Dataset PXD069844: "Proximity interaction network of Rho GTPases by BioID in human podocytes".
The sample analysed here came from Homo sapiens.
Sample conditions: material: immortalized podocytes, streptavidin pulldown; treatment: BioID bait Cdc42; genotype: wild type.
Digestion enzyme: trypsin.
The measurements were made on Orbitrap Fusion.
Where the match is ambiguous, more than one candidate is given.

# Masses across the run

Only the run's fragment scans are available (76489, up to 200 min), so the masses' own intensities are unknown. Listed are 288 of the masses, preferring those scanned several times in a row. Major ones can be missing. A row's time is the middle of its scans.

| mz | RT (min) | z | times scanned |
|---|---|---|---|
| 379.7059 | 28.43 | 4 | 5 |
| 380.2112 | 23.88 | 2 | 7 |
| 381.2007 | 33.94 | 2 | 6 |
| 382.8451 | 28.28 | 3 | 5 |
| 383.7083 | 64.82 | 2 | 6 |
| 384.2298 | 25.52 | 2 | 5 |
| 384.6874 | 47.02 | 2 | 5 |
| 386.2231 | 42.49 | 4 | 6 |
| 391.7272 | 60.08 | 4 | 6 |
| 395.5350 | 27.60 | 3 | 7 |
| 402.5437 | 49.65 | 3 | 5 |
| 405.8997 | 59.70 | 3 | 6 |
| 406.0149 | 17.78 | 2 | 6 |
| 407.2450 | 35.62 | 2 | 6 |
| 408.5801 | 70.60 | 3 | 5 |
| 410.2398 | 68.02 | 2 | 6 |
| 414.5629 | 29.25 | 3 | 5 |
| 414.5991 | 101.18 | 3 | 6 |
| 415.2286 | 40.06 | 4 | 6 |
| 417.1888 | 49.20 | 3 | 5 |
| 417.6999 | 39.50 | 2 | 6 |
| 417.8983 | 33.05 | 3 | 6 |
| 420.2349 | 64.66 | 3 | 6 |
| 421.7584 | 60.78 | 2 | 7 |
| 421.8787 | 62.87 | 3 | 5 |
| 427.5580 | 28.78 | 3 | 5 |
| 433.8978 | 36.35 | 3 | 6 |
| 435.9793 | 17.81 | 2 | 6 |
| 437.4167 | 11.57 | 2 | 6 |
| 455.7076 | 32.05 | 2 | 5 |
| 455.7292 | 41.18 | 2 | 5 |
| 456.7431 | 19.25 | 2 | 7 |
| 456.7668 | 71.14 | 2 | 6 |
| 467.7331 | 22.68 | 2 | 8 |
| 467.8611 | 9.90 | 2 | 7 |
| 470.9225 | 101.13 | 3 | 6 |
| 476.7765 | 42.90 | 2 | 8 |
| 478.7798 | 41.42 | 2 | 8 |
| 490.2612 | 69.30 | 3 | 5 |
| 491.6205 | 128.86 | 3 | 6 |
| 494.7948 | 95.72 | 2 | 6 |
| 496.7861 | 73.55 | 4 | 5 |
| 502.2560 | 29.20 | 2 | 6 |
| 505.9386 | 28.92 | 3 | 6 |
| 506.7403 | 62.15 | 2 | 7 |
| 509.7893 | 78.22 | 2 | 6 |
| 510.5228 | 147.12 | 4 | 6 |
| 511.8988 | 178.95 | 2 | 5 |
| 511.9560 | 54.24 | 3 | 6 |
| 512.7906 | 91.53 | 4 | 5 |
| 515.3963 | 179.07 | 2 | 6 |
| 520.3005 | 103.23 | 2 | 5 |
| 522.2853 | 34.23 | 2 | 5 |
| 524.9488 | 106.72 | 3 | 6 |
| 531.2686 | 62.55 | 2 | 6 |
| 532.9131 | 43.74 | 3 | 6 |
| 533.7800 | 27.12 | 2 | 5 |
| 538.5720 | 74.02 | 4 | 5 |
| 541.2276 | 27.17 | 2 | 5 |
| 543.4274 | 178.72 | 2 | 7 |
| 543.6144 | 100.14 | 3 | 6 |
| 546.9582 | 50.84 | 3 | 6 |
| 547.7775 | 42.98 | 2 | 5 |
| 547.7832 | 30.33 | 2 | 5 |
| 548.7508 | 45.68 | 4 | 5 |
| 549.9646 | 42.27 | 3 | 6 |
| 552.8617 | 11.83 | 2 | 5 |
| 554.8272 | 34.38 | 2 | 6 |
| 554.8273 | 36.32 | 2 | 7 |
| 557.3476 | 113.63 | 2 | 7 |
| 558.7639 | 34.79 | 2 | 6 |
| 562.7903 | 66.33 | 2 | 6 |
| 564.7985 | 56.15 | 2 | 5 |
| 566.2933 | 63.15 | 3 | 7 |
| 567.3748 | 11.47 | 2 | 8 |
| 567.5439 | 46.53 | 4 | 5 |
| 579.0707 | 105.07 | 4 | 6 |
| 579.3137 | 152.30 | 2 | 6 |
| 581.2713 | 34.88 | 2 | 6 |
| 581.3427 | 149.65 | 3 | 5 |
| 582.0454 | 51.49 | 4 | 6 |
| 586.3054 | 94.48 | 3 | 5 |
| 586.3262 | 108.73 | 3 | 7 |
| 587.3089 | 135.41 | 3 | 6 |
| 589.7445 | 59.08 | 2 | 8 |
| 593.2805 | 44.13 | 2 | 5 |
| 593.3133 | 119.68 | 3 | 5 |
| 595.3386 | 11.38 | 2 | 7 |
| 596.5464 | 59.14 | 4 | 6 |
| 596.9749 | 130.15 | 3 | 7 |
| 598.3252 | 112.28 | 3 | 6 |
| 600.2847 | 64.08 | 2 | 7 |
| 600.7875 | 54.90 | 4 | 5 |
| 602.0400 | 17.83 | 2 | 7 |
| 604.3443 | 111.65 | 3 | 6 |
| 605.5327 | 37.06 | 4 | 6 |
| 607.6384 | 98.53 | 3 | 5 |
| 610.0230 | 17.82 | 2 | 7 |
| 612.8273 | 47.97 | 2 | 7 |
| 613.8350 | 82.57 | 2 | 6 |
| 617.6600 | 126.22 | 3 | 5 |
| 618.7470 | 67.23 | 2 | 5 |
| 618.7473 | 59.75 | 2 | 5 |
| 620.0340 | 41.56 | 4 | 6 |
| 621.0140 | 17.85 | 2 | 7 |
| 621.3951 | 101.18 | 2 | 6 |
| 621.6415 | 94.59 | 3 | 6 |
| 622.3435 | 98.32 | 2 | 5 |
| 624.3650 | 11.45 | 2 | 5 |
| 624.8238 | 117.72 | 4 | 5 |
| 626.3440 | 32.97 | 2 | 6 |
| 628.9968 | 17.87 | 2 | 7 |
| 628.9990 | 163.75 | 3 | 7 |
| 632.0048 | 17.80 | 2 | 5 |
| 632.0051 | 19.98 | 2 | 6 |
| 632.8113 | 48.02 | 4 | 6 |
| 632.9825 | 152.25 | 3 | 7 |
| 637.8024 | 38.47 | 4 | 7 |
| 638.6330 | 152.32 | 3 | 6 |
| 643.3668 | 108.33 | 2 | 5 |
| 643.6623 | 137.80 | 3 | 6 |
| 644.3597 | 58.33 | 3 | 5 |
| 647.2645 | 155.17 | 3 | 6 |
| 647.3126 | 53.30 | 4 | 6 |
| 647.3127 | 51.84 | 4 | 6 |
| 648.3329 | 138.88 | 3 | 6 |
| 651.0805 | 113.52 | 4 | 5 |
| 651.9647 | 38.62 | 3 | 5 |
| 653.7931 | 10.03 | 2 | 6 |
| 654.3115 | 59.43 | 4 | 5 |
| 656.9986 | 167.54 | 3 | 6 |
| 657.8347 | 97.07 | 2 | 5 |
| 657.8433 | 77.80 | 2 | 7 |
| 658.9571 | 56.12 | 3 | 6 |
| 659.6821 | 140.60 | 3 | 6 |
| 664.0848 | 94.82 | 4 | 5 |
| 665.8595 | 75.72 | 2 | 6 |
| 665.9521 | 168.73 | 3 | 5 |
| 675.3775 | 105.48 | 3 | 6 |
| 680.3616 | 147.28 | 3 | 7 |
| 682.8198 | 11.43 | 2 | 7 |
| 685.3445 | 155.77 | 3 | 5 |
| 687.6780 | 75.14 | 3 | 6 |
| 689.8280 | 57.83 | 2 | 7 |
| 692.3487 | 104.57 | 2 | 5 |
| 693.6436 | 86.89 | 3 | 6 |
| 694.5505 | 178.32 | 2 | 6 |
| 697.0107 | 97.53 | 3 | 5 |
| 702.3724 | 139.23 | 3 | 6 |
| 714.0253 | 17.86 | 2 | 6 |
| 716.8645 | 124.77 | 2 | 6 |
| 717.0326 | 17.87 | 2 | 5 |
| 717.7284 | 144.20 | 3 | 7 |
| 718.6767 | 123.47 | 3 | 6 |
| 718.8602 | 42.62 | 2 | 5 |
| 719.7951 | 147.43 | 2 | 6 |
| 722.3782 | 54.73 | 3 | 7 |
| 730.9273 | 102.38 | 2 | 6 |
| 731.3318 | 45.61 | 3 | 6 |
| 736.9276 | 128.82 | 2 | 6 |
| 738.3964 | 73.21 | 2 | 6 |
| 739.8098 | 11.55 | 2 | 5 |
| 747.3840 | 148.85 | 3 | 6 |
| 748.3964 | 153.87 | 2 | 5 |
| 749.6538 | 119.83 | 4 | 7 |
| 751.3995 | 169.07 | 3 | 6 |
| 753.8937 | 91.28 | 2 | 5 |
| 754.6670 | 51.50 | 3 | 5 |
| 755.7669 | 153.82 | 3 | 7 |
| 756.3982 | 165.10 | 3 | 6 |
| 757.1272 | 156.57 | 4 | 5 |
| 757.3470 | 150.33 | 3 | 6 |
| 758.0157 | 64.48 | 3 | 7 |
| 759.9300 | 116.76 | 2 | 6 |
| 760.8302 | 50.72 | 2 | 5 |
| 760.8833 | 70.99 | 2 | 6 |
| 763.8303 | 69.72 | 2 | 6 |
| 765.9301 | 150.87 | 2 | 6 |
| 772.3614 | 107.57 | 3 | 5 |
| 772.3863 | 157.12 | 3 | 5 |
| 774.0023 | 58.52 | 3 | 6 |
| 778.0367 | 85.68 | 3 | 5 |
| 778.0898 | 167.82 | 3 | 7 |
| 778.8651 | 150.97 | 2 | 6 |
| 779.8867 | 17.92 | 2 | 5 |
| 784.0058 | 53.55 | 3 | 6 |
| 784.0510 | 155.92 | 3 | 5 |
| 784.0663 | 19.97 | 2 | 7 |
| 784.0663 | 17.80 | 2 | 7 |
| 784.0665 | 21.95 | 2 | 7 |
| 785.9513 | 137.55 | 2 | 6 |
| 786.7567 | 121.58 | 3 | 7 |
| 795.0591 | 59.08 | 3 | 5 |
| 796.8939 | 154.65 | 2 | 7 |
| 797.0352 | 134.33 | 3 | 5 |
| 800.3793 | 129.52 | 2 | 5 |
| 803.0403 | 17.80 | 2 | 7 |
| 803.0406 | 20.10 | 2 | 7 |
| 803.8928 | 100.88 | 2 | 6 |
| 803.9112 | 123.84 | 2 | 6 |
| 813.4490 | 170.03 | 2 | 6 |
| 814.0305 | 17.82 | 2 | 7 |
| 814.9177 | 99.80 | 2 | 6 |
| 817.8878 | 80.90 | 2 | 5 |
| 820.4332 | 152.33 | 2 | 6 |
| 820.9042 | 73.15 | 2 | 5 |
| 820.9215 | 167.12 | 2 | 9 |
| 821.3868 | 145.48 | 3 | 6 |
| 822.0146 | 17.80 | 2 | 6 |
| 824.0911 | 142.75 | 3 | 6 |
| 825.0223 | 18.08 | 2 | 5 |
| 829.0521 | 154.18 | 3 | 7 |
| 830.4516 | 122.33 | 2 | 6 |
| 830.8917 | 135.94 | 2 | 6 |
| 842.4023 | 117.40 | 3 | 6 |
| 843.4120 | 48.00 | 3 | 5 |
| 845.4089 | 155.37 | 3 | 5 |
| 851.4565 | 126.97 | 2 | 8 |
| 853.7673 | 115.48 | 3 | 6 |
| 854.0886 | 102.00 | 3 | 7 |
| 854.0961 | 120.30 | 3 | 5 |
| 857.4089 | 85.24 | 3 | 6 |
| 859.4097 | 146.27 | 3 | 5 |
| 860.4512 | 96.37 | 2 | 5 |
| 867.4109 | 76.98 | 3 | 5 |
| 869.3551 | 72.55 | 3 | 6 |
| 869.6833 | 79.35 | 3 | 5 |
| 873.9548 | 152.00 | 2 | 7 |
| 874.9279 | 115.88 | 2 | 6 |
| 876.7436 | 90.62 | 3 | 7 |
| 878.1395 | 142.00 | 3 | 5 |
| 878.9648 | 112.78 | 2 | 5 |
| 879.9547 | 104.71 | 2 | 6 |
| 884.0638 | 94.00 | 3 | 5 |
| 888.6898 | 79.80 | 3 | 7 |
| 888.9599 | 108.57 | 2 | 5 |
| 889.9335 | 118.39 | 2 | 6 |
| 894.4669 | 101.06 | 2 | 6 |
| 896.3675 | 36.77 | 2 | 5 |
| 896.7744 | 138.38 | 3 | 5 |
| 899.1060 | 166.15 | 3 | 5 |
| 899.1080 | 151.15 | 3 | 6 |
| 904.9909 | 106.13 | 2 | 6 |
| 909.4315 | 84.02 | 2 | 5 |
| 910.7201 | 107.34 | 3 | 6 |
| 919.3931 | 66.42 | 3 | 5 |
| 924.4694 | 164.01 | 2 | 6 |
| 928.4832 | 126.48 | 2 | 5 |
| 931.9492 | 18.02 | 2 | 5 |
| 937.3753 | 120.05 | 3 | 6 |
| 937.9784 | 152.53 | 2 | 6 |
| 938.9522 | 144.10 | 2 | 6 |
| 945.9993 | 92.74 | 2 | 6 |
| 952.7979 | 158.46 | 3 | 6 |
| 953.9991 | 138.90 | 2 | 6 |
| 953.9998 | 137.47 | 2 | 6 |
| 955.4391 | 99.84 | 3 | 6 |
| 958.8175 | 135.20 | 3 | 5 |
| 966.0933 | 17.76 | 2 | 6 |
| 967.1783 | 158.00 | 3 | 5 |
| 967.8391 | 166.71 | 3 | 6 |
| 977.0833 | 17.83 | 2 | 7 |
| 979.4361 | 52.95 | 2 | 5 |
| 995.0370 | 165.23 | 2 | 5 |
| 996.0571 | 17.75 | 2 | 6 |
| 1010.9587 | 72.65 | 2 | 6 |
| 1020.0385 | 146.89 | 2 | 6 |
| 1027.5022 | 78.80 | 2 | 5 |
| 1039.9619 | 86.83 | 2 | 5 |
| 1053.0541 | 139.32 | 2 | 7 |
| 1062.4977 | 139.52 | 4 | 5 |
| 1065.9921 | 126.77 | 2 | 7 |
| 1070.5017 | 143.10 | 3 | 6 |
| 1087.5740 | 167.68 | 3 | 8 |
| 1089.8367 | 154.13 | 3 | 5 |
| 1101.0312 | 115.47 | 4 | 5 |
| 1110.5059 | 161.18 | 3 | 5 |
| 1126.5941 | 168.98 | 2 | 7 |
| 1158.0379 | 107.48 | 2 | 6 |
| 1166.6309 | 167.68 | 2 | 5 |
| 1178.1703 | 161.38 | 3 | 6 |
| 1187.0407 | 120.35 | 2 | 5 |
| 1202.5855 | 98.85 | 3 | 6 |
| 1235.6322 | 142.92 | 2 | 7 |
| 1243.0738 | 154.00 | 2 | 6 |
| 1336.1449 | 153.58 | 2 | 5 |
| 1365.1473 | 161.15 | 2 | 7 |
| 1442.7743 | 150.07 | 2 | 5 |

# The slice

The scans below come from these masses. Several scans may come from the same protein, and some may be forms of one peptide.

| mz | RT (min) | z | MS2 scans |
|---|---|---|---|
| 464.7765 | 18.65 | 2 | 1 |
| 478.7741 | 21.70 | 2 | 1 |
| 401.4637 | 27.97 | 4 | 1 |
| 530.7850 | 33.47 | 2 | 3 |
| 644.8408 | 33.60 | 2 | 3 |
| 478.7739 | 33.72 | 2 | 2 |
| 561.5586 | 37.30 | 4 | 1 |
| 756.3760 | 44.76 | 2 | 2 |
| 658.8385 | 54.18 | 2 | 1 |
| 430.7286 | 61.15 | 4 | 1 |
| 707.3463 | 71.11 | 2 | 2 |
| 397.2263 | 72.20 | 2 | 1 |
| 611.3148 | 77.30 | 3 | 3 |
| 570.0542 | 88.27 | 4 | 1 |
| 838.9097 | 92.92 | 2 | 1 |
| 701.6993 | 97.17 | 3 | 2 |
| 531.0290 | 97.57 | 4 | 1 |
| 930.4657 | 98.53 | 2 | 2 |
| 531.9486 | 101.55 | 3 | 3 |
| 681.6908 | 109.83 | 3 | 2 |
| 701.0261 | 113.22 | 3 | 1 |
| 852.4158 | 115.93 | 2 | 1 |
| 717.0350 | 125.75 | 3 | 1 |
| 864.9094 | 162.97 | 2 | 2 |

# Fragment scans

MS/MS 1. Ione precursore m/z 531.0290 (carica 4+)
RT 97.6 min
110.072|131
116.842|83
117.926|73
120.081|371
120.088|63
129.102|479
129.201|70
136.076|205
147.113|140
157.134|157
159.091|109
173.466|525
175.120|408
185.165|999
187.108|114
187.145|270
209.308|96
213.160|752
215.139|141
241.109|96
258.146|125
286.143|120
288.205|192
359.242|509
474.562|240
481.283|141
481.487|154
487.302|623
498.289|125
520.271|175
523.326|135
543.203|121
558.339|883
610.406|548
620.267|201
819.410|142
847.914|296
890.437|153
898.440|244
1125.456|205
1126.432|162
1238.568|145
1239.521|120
Sequences that fit:
1) IVITGDGDIDHDQALAQAIR 0.90
Peak identities: 175.120 (y1), 288.205 (y2), 359.242 (y3), 487.302 (y4), 558.339 (y5), 819.410 (y15^2), 847.914 (y16^2), 898.440 (y17^2), 213.160 (b2), 185.165 (a2), 187.145 (IT-28 internal), 215.139 (IT internal), 286.143 (GDI internal), 110.072 (immonium H)

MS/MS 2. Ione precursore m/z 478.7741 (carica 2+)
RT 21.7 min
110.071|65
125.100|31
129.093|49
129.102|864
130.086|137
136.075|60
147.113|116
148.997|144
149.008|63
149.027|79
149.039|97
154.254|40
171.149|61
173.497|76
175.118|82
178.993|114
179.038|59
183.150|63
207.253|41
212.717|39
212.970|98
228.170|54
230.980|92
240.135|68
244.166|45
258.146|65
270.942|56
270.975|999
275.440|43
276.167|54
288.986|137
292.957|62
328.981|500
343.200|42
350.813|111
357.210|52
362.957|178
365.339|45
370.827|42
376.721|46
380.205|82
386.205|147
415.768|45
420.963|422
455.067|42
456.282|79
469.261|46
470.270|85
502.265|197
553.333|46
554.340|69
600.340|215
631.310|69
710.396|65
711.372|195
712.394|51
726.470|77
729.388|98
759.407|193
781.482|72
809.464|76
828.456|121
Sequences that fit:
1) KVEPVT(fo)QK 0.90
Peak identities: 147.113 (y1), 600.340 (y5), 729.388 (y6), 828.456 (y7), 228.170 (b2), 357.210 (b3), 553.333 (b5), 129.102 (y1-18), 130.086 (y1-17), 258.146 (y2-17), 386.205 (y3-18), 711.372 (y6-18), 470.270 (precursor-17^2)

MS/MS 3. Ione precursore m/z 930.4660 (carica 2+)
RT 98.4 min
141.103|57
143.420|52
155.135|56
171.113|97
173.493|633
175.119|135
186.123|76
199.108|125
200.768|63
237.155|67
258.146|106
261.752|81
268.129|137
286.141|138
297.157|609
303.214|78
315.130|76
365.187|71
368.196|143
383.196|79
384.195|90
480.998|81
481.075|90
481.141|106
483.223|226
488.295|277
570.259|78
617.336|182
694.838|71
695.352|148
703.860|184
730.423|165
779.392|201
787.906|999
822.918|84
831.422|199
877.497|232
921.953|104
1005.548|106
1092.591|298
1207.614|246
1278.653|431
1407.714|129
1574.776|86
Sequences that fit:
1) (fo)-GLSPAQADSQFLENAKR 0.85
Peak identities: 175.119 (y1), 303.214 (y2), 488.295 (y4), 617.336 (y5), 730.423 (y6), 877.497 (y7), 1005.548 (y8), 1092.591 (y9), 1207.614 (y10), 1278.653 (y11), 703.860 (y12^2), 1574.776 (y14), 787.906 (y14^2), 831.422 (y15^2), 199.108 (b2), 286.141 (b3), 383.196 (b4), 695.352 (y12-17^2), 779.392 (y14-17^2), 822.918 (y15-17^2), 268.129 (b3-18), 365.187 (b4-18), 171.113 (a2), 258.146 (a3), 921.953 (precursor-17^2), 297.157 (PAQ internal), 315.130 (QAD internal), 368.196 (PAQA internal), 483.223 (PAQAD internal), 570.259 (PAQADS internal)

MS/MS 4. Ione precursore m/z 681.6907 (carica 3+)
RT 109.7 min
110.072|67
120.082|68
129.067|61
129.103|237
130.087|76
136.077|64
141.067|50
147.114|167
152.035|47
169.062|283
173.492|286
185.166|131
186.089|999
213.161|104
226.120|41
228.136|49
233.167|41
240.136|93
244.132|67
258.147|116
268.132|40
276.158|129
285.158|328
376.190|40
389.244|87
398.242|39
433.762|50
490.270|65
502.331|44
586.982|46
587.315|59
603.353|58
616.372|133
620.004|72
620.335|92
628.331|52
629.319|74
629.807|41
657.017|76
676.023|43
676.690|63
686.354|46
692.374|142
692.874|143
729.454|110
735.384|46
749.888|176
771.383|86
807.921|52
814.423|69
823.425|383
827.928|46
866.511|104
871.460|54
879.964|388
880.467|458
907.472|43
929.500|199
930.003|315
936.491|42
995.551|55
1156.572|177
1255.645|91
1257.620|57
Sequences that fit:
1) GQVLFDKVC(cm)EHLNLLEK 0.99
Peak identities: 147.114 (y1), 276.158 (y2), 389.244 (y3), 502.331 (y4), 616.372 (y5), 729.454 (y6), 866.511 (y7), 433.762 (y7^2), 995.551 (y8), 1156.572 (y9), 1255.645 (y10), 628.331 (y10^2), 692.374 (y11^2), 749.888 (y12^2), 823.425 (y13^2), 879.964 (y14^2), 586.982 (y14^3), 929.500 (y15^2), 620.004 (y15^3), 186.089 (b2), 285.158 (b3), 398.242 (b4), 771.383 (b13^2), 827.928 (b14^2), 129.103 (y1-18), 130.087 (y1-17), 258.147 (y2-18), 814.423 (y13-18^2), 871.460 (y14-17^2), 169.062 (b2-17), 268.132 (b3-17), 676.023 (precursor-17^3), 185.166 (VL-28 internal), 213.161 (VL internal), 228.136 (QV internal), 244.132 (DK internal), 376.190 (LFD internal), 490.270 (FDKV internal), 110.072 (immonium H), 120.082 (immonium F), 587.315 (y14^3+i), 620.335 (y15^3+i), 692.874 (y11^2+i), 880.467 (y14^2+i), 930.003 (y15^2+i)

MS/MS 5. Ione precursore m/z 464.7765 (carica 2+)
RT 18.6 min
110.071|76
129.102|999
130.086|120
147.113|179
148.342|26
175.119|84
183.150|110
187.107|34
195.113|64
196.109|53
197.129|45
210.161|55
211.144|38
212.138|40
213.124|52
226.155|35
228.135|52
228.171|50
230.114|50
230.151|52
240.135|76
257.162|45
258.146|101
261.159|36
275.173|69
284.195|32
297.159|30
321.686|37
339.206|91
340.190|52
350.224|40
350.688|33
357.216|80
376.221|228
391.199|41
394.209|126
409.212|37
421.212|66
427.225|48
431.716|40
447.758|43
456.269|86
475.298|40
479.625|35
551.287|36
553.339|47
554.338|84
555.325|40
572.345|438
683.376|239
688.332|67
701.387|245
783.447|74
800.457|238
Relative to scan 2, the neutral mass is about 28.00 Da lighter. Shared peaks include scan 2's b2, b3, b5 and y1. Moved by the same mass: that scan's y5 to 572.345, y6 to 701.387, y7 to 800.457.
Sequences that fit:
1) KVEPVTQK 0.99
Peak identities: 147.113 (y1), 275.173 (y2), 376.221 (y3), 572.345 (y5), 701.387 (y6), 800.457 (y7), 228.171 (b2), 357.216 (b3), 553.339 (b5), 129.102 (y1-18), 130.086 (y1-17), 257.162 (y2-18), 258.146 (y2-17), 554.338 (y5-18), 683.376 (y6-18), 210.161 (b2-18), 211.144 (b2-17), 339.206 (b3-18), 340.190 (b3-17), 456.269 (precursor-17^2), 197.129 (PV internal), 230.114 (TQ internal), 427.225 (EPVT internal)

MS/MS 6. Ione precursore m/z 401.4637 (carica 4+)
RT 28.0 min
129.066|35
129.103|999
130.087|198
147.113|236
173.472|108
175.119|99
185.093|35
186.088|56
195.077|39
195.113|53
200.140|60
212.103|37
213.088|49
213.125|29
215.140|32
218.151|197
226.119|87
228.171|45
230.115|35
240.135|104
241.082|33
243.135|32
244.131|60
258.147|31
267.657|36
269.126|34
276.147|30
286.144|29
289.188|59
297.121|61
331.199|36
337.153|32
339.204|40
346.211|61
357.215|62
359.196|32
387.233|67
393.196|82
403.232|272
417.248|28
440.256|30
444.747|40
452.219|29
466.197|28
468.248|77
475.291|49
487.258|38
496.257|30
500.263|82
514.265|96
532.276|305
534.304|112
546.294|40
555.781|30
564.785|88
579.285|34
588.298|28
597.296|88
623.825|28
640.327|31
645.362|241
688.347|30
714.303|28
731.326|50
Sequences that fit:
1) VKETQEDKLEGGAAK 0.99
Peak identities: 147.113 (y1), 218.151 (y2), 289.188 (y3), 346.211 (y4), 403.232 (y5), 532.276 (y6), 645.362 (y7), 387.233 (y8^2), 444.747 (y9^2), 623.825 (y12^2), 688.347 (y13^2), 228.171 (b2), 357.215 (b3), 129.103 (y1-18), 130.087 (y1-17), 200.140 (y2-18), 514.265 (y6-18), 500.263 (y10-18^2), 564.785 (y11-17^2), 339.204 (b3-18), 440.256 (b4-18), 129.066 (GA internal), 186.088 (GGA internal), 212.103 (TQ-18 internal), 215.140 (LE-28 internal), 230.115 (TQ internal), 240.135 (KE-18 internal), 243.135 (LE internal), 244.131 (DK internal), 258.147 (KE internal), 359.196 (KET internal), 487.258 (KETQ internal)

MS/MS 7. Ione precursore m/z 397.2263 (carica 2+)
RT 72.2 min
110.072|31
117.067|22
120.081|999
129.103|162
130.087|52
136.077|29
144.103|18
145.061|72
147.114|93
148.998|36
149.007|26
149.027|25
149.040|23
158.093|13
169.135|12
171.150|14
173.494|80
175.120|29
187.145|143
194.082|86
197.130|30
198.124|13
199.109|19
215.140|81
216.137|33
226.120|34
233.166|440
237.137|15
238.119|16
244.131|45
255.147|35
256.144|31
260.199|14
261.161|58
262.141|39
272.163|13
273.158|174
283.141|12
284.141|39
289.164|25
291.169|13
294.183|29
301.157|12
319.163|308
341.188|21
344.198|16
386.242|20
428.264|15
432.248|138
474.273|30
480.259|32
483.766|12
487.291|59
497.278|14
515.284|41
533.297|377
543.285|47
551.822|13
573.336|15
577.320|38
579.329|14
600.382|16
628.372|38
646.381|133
Sequences that fit:
1) FLTLGS(fo)K 0.90
Peak identities: 147.114 (y1), 262.141 (y2), 319.163 (y3), 432.248 (y4), 533.297 (y5), 646.381 (y6), 261.161 (b2), 129.103 (y1-18), 130.087 (y1-17), 244.131 (y2-18), 515.284 (y5-18), 628.372 (y6-18), 344.198 (b3-18), 233.166 (a2), 187.145 (LT-28 internal), 197.130 (LT-18 internal), 215.140 (LT internal), 272.163 (TLG internal), 120.081 (immonium F)

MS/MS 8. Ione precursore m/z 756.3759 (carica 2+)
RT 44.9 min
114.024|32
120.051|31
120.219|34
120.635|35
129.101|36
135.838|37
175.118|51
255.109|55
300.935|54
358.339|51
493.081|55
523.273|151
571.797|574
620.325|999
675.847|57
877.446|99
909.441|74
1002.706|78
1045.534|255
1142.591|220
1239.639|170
Sequences that fit:
1) GSQPPPAAESQSSLR 0.90
Peak identities: 175.118 (y1), 877.446 (y8), 1045.534 (y10), 523.273 (y10^2), 1142.591 (y11), 571.797 (y11^2), 1239.639 (y12), 620.325 (y12^2), 675.847 (y13-17^2), 255.109 (b3-18)

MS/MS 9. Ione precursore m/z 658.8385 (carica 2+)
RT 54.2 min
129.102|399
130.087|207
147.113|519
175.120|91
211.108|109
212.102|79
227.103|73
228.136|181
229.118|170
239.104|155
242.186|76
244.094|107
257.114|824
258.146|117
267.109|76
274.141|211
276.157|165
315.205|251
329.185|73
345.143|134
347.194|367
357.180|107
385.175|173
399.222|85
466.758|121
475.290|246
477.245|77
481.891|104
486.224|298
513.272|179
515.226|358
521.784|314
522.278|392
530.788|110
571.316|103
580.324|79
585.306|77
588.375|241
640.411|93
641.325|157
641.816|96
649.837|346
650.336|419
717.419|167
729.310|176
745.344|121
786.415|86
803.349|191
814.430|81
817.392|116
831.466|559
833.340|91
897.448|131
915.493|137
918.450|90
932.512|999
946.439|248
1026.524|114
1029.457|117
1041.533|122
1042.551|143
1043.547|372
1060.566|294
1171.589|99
Sequences that fit:
1) (fo)-EVQTNELKAEK 0.90
Peak identities: 147.113 (y1), 276.157 (y2), 347.194 (y3), 475.290 (y4), 588.375 (y5), 717.419 (y6), 831.466 (y7), 932.512 (y8), 466.758 (y8^2), 1060.566 (y9), 530.788 (y9^2), 580.324 (y10^2), 257.114 (b2), 385.175 (b3), 486.224 (b4), 729.310 (b6), 1041.533 (b9), 129.102 (y1-18), 130.087 (y1-17), 258.146 (y2-18), 329.185 (y3-18), 814.430 (y7-17), 915.493 (y8-17), 1042.551 (y9-18), 1043.547 (y9-17), 521.784 (y9-18^2), 522.278 (y9-17^2), 571.316 (y10-18^2), 239.104 (b2-18), 229.118 (a2), 357.180 (a3), 649.837 (precursor-18^2), 650.336 (precursor-17^2), 228.136 (VQ internal), 242.186 (LK internal), 244.094 (NE internal), 345.143 (TNE internal)

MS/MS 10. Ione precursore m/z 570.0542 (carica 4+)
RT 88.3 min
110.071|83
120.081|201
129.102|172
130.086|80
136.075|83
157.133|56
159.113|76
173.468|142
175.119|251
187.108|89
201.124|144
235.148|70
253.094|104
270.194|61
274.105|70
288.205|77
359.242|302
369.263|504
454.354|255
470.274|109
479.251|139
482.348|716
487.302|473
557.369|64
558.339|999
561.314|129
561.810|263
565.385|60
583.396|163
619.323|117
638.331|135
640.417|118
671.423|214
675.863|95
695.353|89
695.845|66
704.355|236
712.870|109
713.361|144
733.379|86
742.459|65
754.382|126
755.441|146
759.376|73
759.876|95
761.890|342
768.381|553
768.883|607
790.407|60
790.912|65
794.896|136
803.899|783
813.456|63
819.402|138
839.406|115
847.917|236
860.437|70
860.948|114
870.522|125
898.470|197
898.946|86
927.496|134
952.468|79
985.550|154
Compared with scan 1, this peptide measures about 156.10 Da heavier. The peaks in common include that scan's y1, y2, y3, y4, y5, y15^2 and y16^2. Shifted by that mass: scan 1's b2 to 369.263 (b3 here).
Sequences that fit:
1) RIVITGDGDIDHDQALAQAIR 0.99
Peak identities: 175.119 (y1), 288.205 (y2), 359.242 (y3), 487.302 (y4), 558.339 (y5), 671.423 (y6), 742.459 (y7), 870.522 (y8), 985.550 (y9), 561.810 (y10^2), 619.323 (y11^2), 675.863 (y12^2), 733.379 (y13^2), 761.890 (y14^2), 819.402 (y15^2), 847.917 (y16^2), 270.194 (b2), 369.263 (b3), 482.348 (b4), 583.396 (b5), 640.417 (b6), 755.441 (b7), 927.496 (b9), 704.355 (b13^2), 768.381 (b14^2), 803.899 (b15^2), 860.437 (b16^2), 470.274 (y4-17), 839.406 (y16-17^2), 565.385 (b5-18), 759.376 (b14-18^2), 794.896 (b15-18^2), 454.354 (a4), 253.094 (DH internal), 274.105 (TGD internal), 110.071 (immonium H), 759.876 (b14-18^2+i), 768.883 (b14^2+i)

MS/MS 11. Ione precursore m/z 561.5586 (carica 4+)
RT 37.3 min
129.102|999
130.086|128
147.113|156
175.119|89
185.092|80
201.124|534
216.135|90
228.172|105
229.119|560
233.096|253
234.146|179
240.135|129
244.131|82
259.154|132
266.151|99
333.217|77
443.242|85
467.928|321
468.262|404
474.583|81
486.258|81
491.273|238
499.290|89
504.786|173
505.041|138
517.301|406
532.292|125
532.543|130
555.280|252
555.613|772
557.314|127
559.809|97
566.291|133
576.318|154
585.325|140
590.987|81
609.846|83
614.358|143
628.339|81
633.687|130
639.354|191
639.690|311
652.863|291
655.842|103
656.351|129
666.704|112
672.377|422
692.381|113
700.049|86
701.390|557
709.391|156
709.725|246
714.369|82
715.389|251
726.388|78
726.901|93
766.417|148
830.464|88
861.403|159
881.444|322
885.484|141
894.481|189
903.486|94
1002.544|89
Sequences that fit:
1) VEVKEEKPSVSKEEKPSVSK 0.99
Peak identities: 147.113 (y1), 234.146 (y2), 333.217 (y3), 517.301 (y5), 259.154 (y5^2), 903.486 (y8), 559.809 (y10^2), 652.863 (y12^2), 701.390 (y13^2), 467.928 (y13^3), 894.481 (y16^2), 639.354 (y17^3), 672.377 (y18^3), 715.389 (y19^3), 229.119 (b2), 585.325 (b5), 714.369 (b6), 576.318 (b15^3), 129.102 (y1-18), 130.086 (y1-17), 216.135 (y2-18), 499.290 (y5-18), 885.484 (y8-18), 443.242 (y8-18^2), 692.381 (y13-18^2), 726.388 (b13-18^2), 201.124 (a2), 557.314 (precursor-17^4), 185.092 (PS internal), 228.172 (VK internal), 486.258 (EVKE internal), 468.262 (y13^3+i), 639.690 (y17^3+i)

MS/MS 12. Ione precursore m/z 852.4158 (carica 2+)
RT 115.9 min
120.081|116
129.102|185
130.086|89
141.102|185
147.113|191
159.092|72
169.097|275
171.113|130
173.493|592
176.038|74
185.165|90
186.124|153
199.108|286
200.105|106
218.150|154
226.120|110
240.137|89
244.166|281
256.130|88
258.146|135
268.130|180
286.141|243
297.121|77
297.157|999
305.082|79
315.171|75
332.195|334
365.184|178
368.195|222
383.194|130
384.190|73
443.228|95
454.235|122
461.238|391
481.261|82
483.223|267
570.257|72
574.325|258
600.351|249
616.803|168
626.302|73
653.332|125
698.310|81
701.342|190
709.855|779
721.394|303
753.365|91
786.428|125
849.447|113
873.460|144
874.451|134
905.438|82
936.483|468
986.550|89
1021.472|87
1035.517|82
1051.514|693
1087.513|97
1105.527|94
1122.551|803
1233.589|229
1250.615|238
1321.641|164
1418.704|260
Compared with scan 3, this peptide measures about 156.10 Da lighter. Shared peaks include scan 3's b2, b3 and b4. Moved by the same mass: that scan's y2 to 147.113 (y1 here), y4 to 332.195 (y3 here), y5 to 461.238 (y4 here), y6 to 574.325 (y5 here), y7 to 721.394 (y6 here).
Sequences that fit:
1) (fo)-GLSPAQADSQFLENAK 0.85
Peak identities: 147.113 (y1), 218.150 (y2), 332.195 (y3), 461.238 (y4), 574.325 (y5), 721.394 (y6), 849.447 (y7), 936.483 (y8), 1051.514 (y9), 1122.551 (y10), 1250.615 (y11), 1321.641 (y12), 1418.704 (y13), 709.855 (y13^2), 753.365 (y14^2), 199.108 (b2), 286.141 (b3), 383.194 (b4), 454.235 (b5), 653.332 (b7), 129.102 (y1-18), 130.086 (y1-17), 315.171 (y3-17), 443.228 (y4-18), 1105.527 (y10-17), 1233.589 (y11-17), 616.803 (y11-18^2), 701.342 (y13-17^2), 268.130 (b3-18), 365.184 (b4-18), 171.113 (a2), 258.146 (a3), 141.102 (PA-28 internal), 169.097 (PA internal), 200.105 (AQ internal), 256.130 (SPA internal), 297.157 (PAQ internal), 368.195 (PAQA internal), 384.190 (SPAQ internal), 483.223 (PAQAD internal), 570.257 (PAQADS internal), 120.081 (immonium F)

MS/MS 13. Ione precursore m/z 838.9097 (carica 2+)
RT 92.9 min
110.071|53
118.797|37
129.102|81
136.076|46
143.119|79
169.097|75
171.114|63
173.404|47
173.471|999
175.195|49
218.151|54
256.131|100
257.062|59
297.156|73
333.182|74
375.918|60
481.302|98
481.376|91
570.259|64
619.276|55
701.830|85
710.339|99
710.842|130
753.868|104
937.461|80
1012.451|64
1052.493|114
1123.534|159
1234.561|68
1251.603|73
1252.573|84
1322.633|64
Sequences that fit:
1) GLSPAQADSQFLEN(deam)AK 0.95
Peak identities: 218.151 (y2), 333.182 (y3), 937.461 (y8), 1052.493 (y9), 1123.534 (y10), 1251.603 (y11), 1322.633 (y12), 710.339 (y13^2), 753.868 (y14^2), 171.114 (b2), 129.102 (y1-18), 1234.561 (y11-17), 701.830 (y13-17^2), 143.119 (a2), 256.131 (SPA internal), 297.156 (PAQ internal), 570.259 (PAQADS internal), 710.842 (y13^2+i)

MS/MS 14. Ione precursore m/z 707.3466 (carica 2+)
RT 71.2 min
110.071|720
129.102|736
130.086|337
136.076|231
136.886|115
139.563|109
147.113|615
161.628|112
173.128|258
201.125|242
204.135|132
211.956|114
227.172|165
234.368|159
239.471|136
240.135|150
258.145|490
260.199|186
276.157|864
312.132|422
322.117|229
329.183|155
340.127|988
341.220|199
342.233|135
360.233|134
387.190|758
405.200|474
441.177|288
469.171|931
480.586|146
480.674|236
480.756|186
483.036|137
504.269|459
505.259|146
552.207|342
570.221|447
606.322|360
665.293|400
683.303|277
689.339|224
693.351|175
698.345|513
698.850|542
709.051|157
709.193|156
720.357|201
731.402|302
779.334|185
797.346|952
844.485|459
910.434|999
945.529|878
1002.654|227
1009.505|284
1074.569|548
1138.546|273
Sequences that fit:
1) (fo)-SSHETLNIVEEK 0.85
Peak identities: 147.113 (y1), 276.157 (y2), 405.200 (y3), 504.269 (y4), 731.402 (y6), 844.485 (y7), 945.529 (y8), 1074.569 (y9), 606.322 (y10^2), 340.127 (b3), 469.171 (b4), 570.221 (b5), 683.303 (b6), 797.346 (b7), 910.434 (b8), 1009.505 (b9), 505.259 (b9^2), 1138.546 (b10), 129.102 (y1-18), 130.086 (y1-17), 258.145 (y2-18), 387.190 (y3-18), 322.117 (b3-18), 552.207 (b5-18), 665.293 (b6-18), 779.334 (b7-18), 312.132 (a3), 441.177 (a4), 698.345 (precursor-18^2), 329.183 (TLN internal), 341.220 (LNI internal), 110.071 (immonium H), 698.850 (precursor-18^2+i)

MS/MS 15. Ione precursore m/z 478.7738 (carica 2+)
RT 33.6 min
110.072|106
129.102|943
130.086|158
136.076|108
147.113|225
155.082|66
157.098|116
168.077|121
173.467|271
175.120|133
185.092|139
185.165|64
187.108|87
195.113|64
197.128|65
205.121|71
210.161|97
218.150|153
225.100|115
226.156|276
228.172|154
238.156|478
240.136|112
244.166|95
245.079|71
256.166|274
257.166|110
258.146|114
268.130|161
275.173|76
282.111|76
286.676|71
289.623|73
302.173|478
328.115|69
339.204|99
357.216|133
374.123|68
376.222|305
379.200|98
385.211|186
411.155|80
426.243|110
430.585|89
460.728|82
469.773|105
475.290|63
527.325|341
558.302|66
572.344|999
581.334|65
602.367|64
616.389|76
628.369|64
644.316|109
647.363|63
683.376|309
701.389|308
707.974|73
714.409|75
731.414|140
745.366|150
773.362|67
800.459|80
Relative to scan 5, this peptide measures about 27.99 Da heavier. Shared peaks include scan 5's y1, y2, y3, y5, y6 and y7. Shifted by that mass: scan 5's b2 to 256.166, b3 to 385.211, b5 to 581.334.
Sequences that fit:
1) (fo)-KVEPVTQK 0.85
Peak identities: 147.113 (y1), 275.173 (y2), 376.222 (y3), 475.290 (y4), 572.344 (y5), 286.676 (y5^2), 701.389 (y6), 800.459 (y7), 157.098 (b1), 256.166 (b2), 385.211 (b3), 581.334 (b5), 130.086 (y1-17), 258.146 (y2-17), 683.376 (y6-18), 238.156 (b2-18), 129.102 (a1), 228.172 (a2), 357.216 (a3), 469.773 (precursor-18^2), 197.128 (PV internal)

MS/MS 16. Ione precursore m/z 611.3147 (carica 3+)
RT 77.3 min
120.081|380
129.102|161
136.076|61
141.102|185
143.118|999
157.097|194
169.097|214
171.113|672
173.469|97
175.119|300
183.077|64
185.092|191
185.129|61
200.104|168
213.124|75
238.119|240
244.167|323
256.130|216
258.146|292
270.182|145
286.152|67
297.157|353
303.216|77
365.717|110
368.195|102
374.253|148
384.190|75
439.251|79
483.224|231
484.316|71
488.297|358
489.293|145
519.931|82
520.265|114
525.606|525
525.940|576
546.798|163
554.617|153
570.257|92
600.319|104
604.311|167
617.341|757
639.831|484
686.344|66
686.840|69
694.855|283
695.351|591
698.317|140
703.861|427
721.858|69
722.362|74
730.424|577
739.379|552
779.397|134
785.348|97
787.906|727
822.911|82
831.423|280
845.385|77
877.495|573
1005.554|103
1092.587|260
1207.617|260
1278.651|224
Against scan 3, the neutral mass is about 28.00 Da lighter. The peaks in common include scan 3's y7, y8, y9, y10, y11, y12^2, y14^2 and y15^2. Shifted by that mass: scan 3's b2 to 171.113, b3 to 258.146.
Sequences that fit:
1) GLSPAQADSQFLENAKR 0.99
Peak identities: 175.119 (y1), 303.216 (y2), 374.253 (y3), 488.297 (y4), 617.341 (y5), 730.424 (y6), 365.717 (y6^2), 877.495 (y7), 439.251 (y7^2), 1005.554 (y8), 1092.587 (y9), 546.798 (y9^2), 1207.617 (y10), 604.311 (y10^2), 1278.651 (y11), 639.831 (y11^2), 703.861 (y12^2), 739.379 (y13^2), 787.906 (y14^2), 525.606 (y14^3), 831.423 (y15^2), 554.617 (y15^3), 171.113 (b2), 258.146 (b3), 600.319 (y5-17), 694.855 (y12-18^2), 695.351 (y12-17^2), 779.397 (y14-17^2), 822.911 (y15-17^2), 143.118 (a2), 141.102 (PA-28 internal), 157.097 (SP-28 internal), 169.097 (PA internal), 185.092 (SP internal), 200.104 (AQ internal), 238.119 (SPA-18 internal), 256.130 (SPA internal), 297.157 (PAQ internal), 368.195 (PAQA internal), 384.190 (SPAQ internal), 483.224 (PAQAD internal), 570.257 (PAQADS internal), 120.081 (immonium F), 525.940 (y14^3+i)

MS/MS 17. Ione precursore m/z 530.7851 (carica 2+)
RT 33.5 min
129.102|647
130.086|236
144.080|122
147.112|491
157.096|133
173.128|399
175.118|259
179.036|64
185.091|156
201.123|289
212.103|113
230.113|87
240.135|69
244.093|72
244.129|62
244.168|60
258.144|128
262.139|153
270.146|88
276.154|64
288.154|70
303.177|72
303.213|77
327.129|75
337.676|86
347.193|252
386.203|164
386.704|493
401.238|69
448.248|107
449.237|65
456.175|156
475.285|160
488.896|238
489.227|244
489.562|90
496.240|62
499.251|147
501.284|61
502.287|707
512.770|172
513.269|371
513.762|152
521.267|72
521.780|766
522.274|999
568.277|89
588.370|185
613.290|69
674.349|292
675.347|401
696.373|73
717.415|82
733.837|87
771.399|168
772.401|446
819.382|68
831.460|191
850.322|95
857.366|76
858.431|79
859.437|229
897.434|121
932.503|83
Relative to scan 9, this peptide measures about 256.11 Da lighter. Recurring here: scan 9's y1, y2, y3, y4, y5, y6, y7 and y8. Moved by the same mass: that scan's b4 to 230.113 (b2 here).
Sequences that fit:
1) QTNELKAEK 0.99
Peak identities: 147.112 (y1), 276.154 (y2), 347.193 (y3), 475.285 (y4), 588.370 (y5), 717.415 (y6), 831.460 (y7), 932.503 (y8), 230.113 (b2), 129.102 (y1-18), 130.086 (y1-17), 258.144 (y2-18), 212.103 (b2-18), 327.129 (b3-17), 456.175 (b4-17), 568.277 (b5-18), 696.373 (b6-18), 897.434 (b8-17), 521.780 (precursor-18^2), 522.274 (precursor-17^2)

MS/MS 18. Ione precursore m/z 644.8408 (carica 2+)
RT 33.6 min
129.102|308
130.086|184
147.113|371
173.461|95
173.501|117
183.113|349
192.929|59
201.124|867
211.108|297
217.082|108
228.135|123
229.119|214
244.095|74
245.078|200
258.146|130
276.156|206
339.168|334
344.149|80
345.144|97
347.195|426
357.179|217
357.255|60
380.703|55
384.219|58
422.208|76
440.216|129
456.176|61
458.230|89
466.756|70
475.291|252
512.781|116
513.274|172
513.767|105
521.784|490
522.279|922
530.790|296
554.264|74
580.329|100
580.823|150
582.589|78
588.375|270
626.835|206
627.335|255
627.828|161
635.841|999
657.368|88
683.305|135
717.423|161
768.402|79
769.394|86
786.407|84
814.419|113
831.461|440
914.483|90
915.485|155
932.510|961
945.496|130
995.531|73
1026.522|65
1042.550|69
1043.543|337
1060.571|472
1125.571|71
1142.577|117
Compared with scan 9, the neutral mass is about 28.00 Da lighter. Shared peaks include that scan's y5, y6, y7, y8, y8^2, y9, y9^2 and y10^2. Moved by the same mass: that scan's b2 to 229.119, b3 to 357.179, b4 to 458.230.
Sequences that fit:
1) EVQTNELKAEK 0.99
Peak identities: 147.113 (y1), 276.156 (y2), 347.195 (y3), 475.291 (y4), 588.375 (y5), 717.423 (y6), 831.461 (y7), 932.510 (y8), 466.756 (y8^2), 1060.571 (y9), 530.790 (y9^2), 580.329 (y10^2), 229.119 (b2), 357.179 (b3), 458.230 (b4), 1142.577 (b10), 129.102 (y1-18), 130.086 (y1-17), 258.146 (y2-18), 915.485 (y8-17), 1042.550 (y9-18), 1043.543 (y9-17), 521.784 (y9-18^2), 522.279 (y9-17^2), 211.108 (b2-18), 339.168 (b3-18), 440.216 (b4-18), 554.264 (b5-18), 683.305 (b6-18), 995.531 (b9-18), 201.124 (a2), 635.841 (precursor-18^2), 228.135 (VQ internal), 244.095 (NE internal), 345.144 (TNE internal)

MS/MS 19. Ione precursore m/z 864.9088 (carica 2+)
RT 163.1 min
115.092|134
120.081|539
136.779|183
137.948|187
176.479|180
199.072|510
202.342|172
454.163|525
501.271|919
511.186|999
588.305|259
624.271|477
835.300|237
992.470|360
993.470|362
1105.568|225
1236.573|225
Sequences that fit:
1) (fo)-DYFGLLFQESPEQK 0.40
Peak identities: 501.271 (y4), 588.305 (y5), 992.470 (y8), 1105.568 (y9), 454.163 (b3), 511.186 (b4), 624.271 (b5), 120.081 (immonium F), 993.470 (y8+i)

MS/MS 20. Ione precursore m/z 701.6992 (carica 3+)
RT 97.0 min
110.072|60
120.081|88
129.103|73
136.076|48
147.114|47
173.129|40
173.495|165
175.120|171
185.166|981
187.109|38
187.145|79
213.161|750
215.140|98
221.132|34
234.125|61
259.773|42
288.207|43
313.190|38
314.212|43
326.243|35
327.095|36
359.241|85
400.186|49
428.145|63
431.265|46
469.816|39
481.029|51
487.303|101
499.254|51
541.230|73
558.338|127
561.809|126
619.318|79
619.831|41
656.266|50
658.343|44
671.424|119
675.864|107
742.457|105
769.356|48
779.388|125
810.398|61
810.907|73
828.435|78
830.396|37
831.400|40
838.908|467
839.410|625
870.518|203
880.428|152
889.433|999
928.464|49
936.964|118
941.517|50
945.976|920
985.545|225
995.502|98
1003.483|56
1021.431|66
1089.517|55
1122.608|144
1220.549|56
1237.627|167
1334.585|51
Sequences that fit:
1) IVITGDGD(-h2o)IDHDQALAQAIR 0.45
2) IVITGD(-h2o)GDIDHDQALAQAIR 0.45
Peak identities, taking the likeliest candidate: 175.120 (y1), 288.207 (y2), 359.241 (y3), 487.303 (y4), 558.338 (y5), 671.424 (y6), 742.457 (y7), 870.518 (y8), 985.545 (y9), 1122.608 (y10), 561.809 (y10^2), 1237.627 (y11), 619.318 (y11^2), 675.864 (y12^2), 810.398 (y15^2), 838.908 (y16^2), 889.433 (y17^2), 945.976 (y18^2), 995.502 (y19^2), 213.161 (b2), 326.243 (b3), 830.396 (y16-17^2), 880.428 (y17-18^2), 936.964 (y18-18^2), 185.166 (a2), 187.145 (IT-28 internal), 215.140 (IT internal), 313.190 (QAL internal), 327.095 (GDGD(-h2o) internal), 110.072 (immonium H), 810.907 (y15^2+i), 839.410 (y16^2+i)

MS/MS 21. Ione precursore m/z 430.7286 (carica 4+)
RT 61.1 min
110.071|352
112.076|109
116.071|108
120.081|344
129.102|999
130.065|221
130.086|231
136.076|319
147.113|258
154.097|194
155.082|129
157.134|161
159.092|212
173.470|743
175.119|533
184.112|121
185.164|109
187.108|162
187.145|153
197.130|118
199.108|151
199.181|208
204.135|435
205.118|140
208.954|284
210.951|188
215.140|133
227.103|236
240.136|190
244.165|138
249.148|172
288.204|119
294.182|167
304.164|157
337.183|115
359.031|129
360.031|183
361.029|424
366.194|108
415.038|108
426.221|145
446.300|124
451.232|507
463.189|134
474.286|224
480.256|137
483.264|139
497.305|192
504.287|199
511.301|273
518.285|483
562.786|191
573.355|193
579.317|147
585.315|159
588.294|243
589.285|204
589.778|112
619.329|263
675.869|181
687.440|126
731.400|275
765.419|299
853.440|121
Sequences that fit:
1) QAST(-h2o)LIDRPAPHFER 0.45
2) QAS(-h2o)TLIDRPAPHFER 0.40
Peak identities, taking the likeliest candidate: 175.119 (y1), 304.164 (y2), 451.232 (y3), 588.294 (y4), 853.440 (y7), 337.183 (y8^3), 562.786 (y9^2), 619.329 (y10^2), 675.869 (y11^2), 483.264 (b5), 518.285 (b10^2), 579.317 (b6-17), 426.221 (precursor-18^4), 110.071 (immonium H), 120.081 (immonium F)

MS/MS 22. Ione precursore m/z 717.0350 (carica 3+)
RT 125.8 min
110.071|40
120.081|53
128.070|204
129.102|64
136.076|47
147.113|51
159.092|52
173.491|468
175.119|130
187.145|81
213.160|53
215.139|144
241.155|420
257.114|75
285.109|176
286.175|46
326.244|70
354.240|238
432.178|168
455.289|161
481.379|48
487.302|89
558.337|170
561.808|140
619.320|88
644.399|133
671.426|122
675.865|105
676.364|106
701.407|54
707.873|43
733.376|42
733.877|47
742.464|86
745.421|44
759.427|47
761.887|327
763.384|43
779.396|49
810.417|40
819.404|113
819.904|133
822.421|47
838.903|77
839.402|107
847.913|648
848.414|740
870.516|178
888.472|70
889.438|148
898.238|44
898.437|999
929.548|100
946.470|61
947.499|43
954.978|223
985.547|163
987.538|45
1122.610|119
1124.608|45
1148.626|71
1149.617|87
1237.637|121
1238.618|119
Against scan 1, the neutral mass is about 28.00 Da heavier. The peaks in common include that scan's y1, y4, y5, y15^2, y16^2 and y17^2. Moved by the same mass: that scan's b2 to 241.155.
Sequences that fit:
1) (fo)-IVITGDGDIDHDQALAQAIR 0.85
Peak identities: 175.119 (y1), 487.302 (y4), 558.337 (y5), 671.426 (y6), 742.464 (y7), 870.516 (y8), 985.547 (y9), 1122.610 (y10), 561.808 (y10^2), 1237.637 (y11), 619.320 (y11^2), 675.865 (y12^2), 733.376 (y13^2), 761.887 (y14^2), 819.404 (y15^2), 847.913 (y16^2), 898.437 (y17^2), 954.978 (y18^2), 241.155 (b2), 354.240 (b3), 455.289 (b4), 838.903 (y16-18^2), 839.402 (y16-17^2), 889.438 (y17-18^2), 946.470 (y18-17^2), 213.160 (a2), 326.244 (a3), 187.145 (IT-28 internal), 215.139 (IT internal), 110.071 (immonium H), 676.364 (y12^2+i), 733.877 (y13^2+i), 819.904 (y15^2+i), 848.414 (y16^2+i)

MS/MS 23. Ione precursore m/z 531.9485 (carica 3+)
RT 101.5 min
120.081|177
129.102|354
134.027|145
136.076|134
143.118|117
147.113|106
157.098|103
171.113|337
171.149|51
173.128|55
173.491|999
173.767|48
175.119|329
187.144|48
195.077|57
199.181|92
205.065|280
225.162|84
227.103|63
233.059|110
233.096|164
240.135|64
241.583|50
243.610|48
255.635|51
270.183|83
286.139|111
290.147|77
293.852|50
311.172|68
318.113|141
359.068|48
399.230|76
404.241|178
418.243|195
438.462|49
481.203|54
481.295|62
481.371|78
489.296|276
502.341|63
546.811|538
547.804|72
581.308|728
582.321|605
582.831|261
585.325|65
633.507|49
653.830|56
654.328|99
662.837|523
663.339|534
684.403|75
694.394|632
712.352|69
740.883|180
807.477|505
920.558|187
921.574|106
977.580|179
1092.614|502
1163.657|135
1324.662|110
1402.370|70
Sequences that fit:
1) LGVC(cm)AN(deam)GLLIYKDR 0.99
Peak identities: 175.119 (y1), 290.147 (y2), 418.243 (y3), 581.308 (y4), 694.394 (y5), 807.477 (y6), 404.241 (y6^2), 920.558 (y7), 977.580 (y8), 489.296 (y8^2), 1092.614 (y9), 546.811 (y9^2), 1163.657 (y10), 582.321 (y10^2), 1324.662 (y11), 662.837 (y11^2), 740.883 (y13^2), 171.113 (b2), 270.183 (b3), 653.830 (y11-18^2), 654.328 (y11-17^2), 143.118 (a2), 129.102 (GV-28 internal), 157.098 (GV internal), 205.065 (C(cm)A-28 internal), 233.059 (C(cm)A internal), 286.139 (N(deam)GL internal), 318.113 (GVC(cm) internal), 136.076 (immonium Y), 663.339 (y11^2+i)

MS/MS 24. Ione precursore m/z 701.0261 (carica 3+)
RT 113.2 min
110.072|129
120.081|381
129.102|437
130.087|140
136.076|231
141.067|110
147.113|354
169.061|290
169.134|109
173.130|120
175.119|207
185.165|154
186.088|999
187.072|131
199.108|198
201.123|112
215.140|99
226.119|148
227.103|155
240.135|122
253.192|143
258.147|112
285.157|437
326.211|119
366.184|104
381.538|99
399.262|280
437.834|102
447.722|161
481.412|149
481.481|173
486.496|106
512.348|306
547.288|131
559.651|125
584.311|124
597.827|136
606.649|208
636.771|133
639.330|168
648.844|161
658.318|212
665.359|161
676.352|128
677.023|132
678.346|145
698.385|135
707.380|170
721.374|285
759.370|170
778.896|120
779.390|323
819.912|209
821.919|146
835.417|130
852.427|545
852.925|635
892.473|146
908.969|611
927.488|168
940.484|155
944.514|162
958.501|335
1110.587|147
Sequences that fit:
1) GQVLFDK(cm)VC(cm)EHLNLLEK 0.35
Peak identities: 147.113 (y1), 721.374 (y11^2), 778.896 (y12^2), 852.427 (y13^2), 908.969 (y14^2), 958.501 (y15^2), 186.088 (b2), 285.157 (b3), 129.102 (y1-18), 130.087 (y1-17), 258.147 (y2-18), 169.061 (b2-17), 927.488 (b8-18), 110.072 (immonium H), 120.081 (immonium F), 852.925 (y13^2+i)

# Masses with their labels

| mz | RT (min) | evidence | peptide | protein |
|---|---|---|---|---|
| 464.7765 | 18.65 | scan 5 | KVEPVTQK | EPB41L2 |
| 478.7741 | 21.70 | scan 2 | KVEPVT(fo)QK | EPB41L2 |
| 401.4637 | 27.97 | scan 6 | VKETQEDKLEGGAAK | EPB41L2 |
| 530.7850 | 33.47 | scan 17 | QTNELKAEK | EPB41L2 |
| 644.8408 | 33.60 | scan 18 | EVQTNELKAEK | EPB41L2 |
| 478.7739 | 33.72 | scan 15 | (fo)-KVEPVTQK | EPB41L2 |
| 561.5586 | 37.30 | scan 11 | VEVKEEKPSVSKEEKPSVSK | EPB41L2 |
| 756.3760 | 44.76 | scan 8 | GSQPPPAAESQSSLR | EPB41L2 |
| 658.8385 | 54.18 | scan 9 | (fo)-EVQTNELKAEK | EPB41L2 |
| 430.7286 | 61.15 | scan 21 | QAST(-h2o)LIDRPAPHFER (site uncertain) | EPB41L2 |
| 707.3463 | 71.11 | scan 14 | (fo)-SSHETLNIVEEK | EPB41L2 |
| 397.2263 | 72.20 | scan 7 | FLTLGS(fo)K | EPB41L2 (or a close relative) |
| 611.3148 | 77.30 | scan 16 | GLSPAQADSQFLENAKR | EPB41L2 |
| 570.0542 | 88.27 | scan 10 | RIVITGDGDIDHDQALAQAIR | EPB41L2 |
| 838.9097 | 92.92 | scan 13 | GLSPAQADSQFLEN(deam)AK | EPB41L2 |
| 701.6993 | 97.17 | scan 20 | IVITGDGD(-h2o)IDHDQALAQAIR (site uncertain) | EPB41L2 |
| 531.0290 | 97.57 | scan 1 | IVITGDGDIDHDQALAQAIR | EPB41L2 |
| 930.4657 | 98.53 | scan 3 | (fo)-GLSPAQADSQFLENAKR | EPB41L2 |
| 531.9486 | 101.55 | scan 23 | LGVC(cm)AN(deam)GLLIYKDR | EPB41L2 |
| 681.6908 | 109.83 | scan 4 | GQVLFDKVC(cm)EHLNLLEK | EPB41L2 (or a close relative) |
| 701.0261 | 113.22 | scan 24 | GQVLFDK(cm)VC(cm)EHLNLLEK (only a guess) | EPB41L2 (or a close relative), if the peptide is right |
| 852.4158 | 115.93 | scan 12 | (fo)-GLSPAQADSQFLENAK | EPB41L2 |
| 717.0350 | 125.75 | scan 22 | (fo)-IVITGDGDIDHDQALAQAIR | EPB41L2 |
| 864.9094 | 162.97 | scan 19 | (fo)-DYFGLLFQESPEQK (only a guess) | EPB41L2, if the peptide is right |

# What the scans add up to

- Scans 1, 2, 3, 4, 5, 6, 7, 8, 9, 10, 11, 12, 13, 14, 15, 16, 17, 18, 20, 21, 22 and 23: 15 peptides of Band 4.1-like protein 2 (EPB41L2, O43491). These scans cover residues 46-60, 141-160, 177-191, 196-206, 240-256, 384-400, 421-434, 508-514, 527-541, 682-693, 725-732 and 957-977 of its 1005 residues. 2 of the peptides could also come from a close relative. Scans 19 and 24 may belong here too.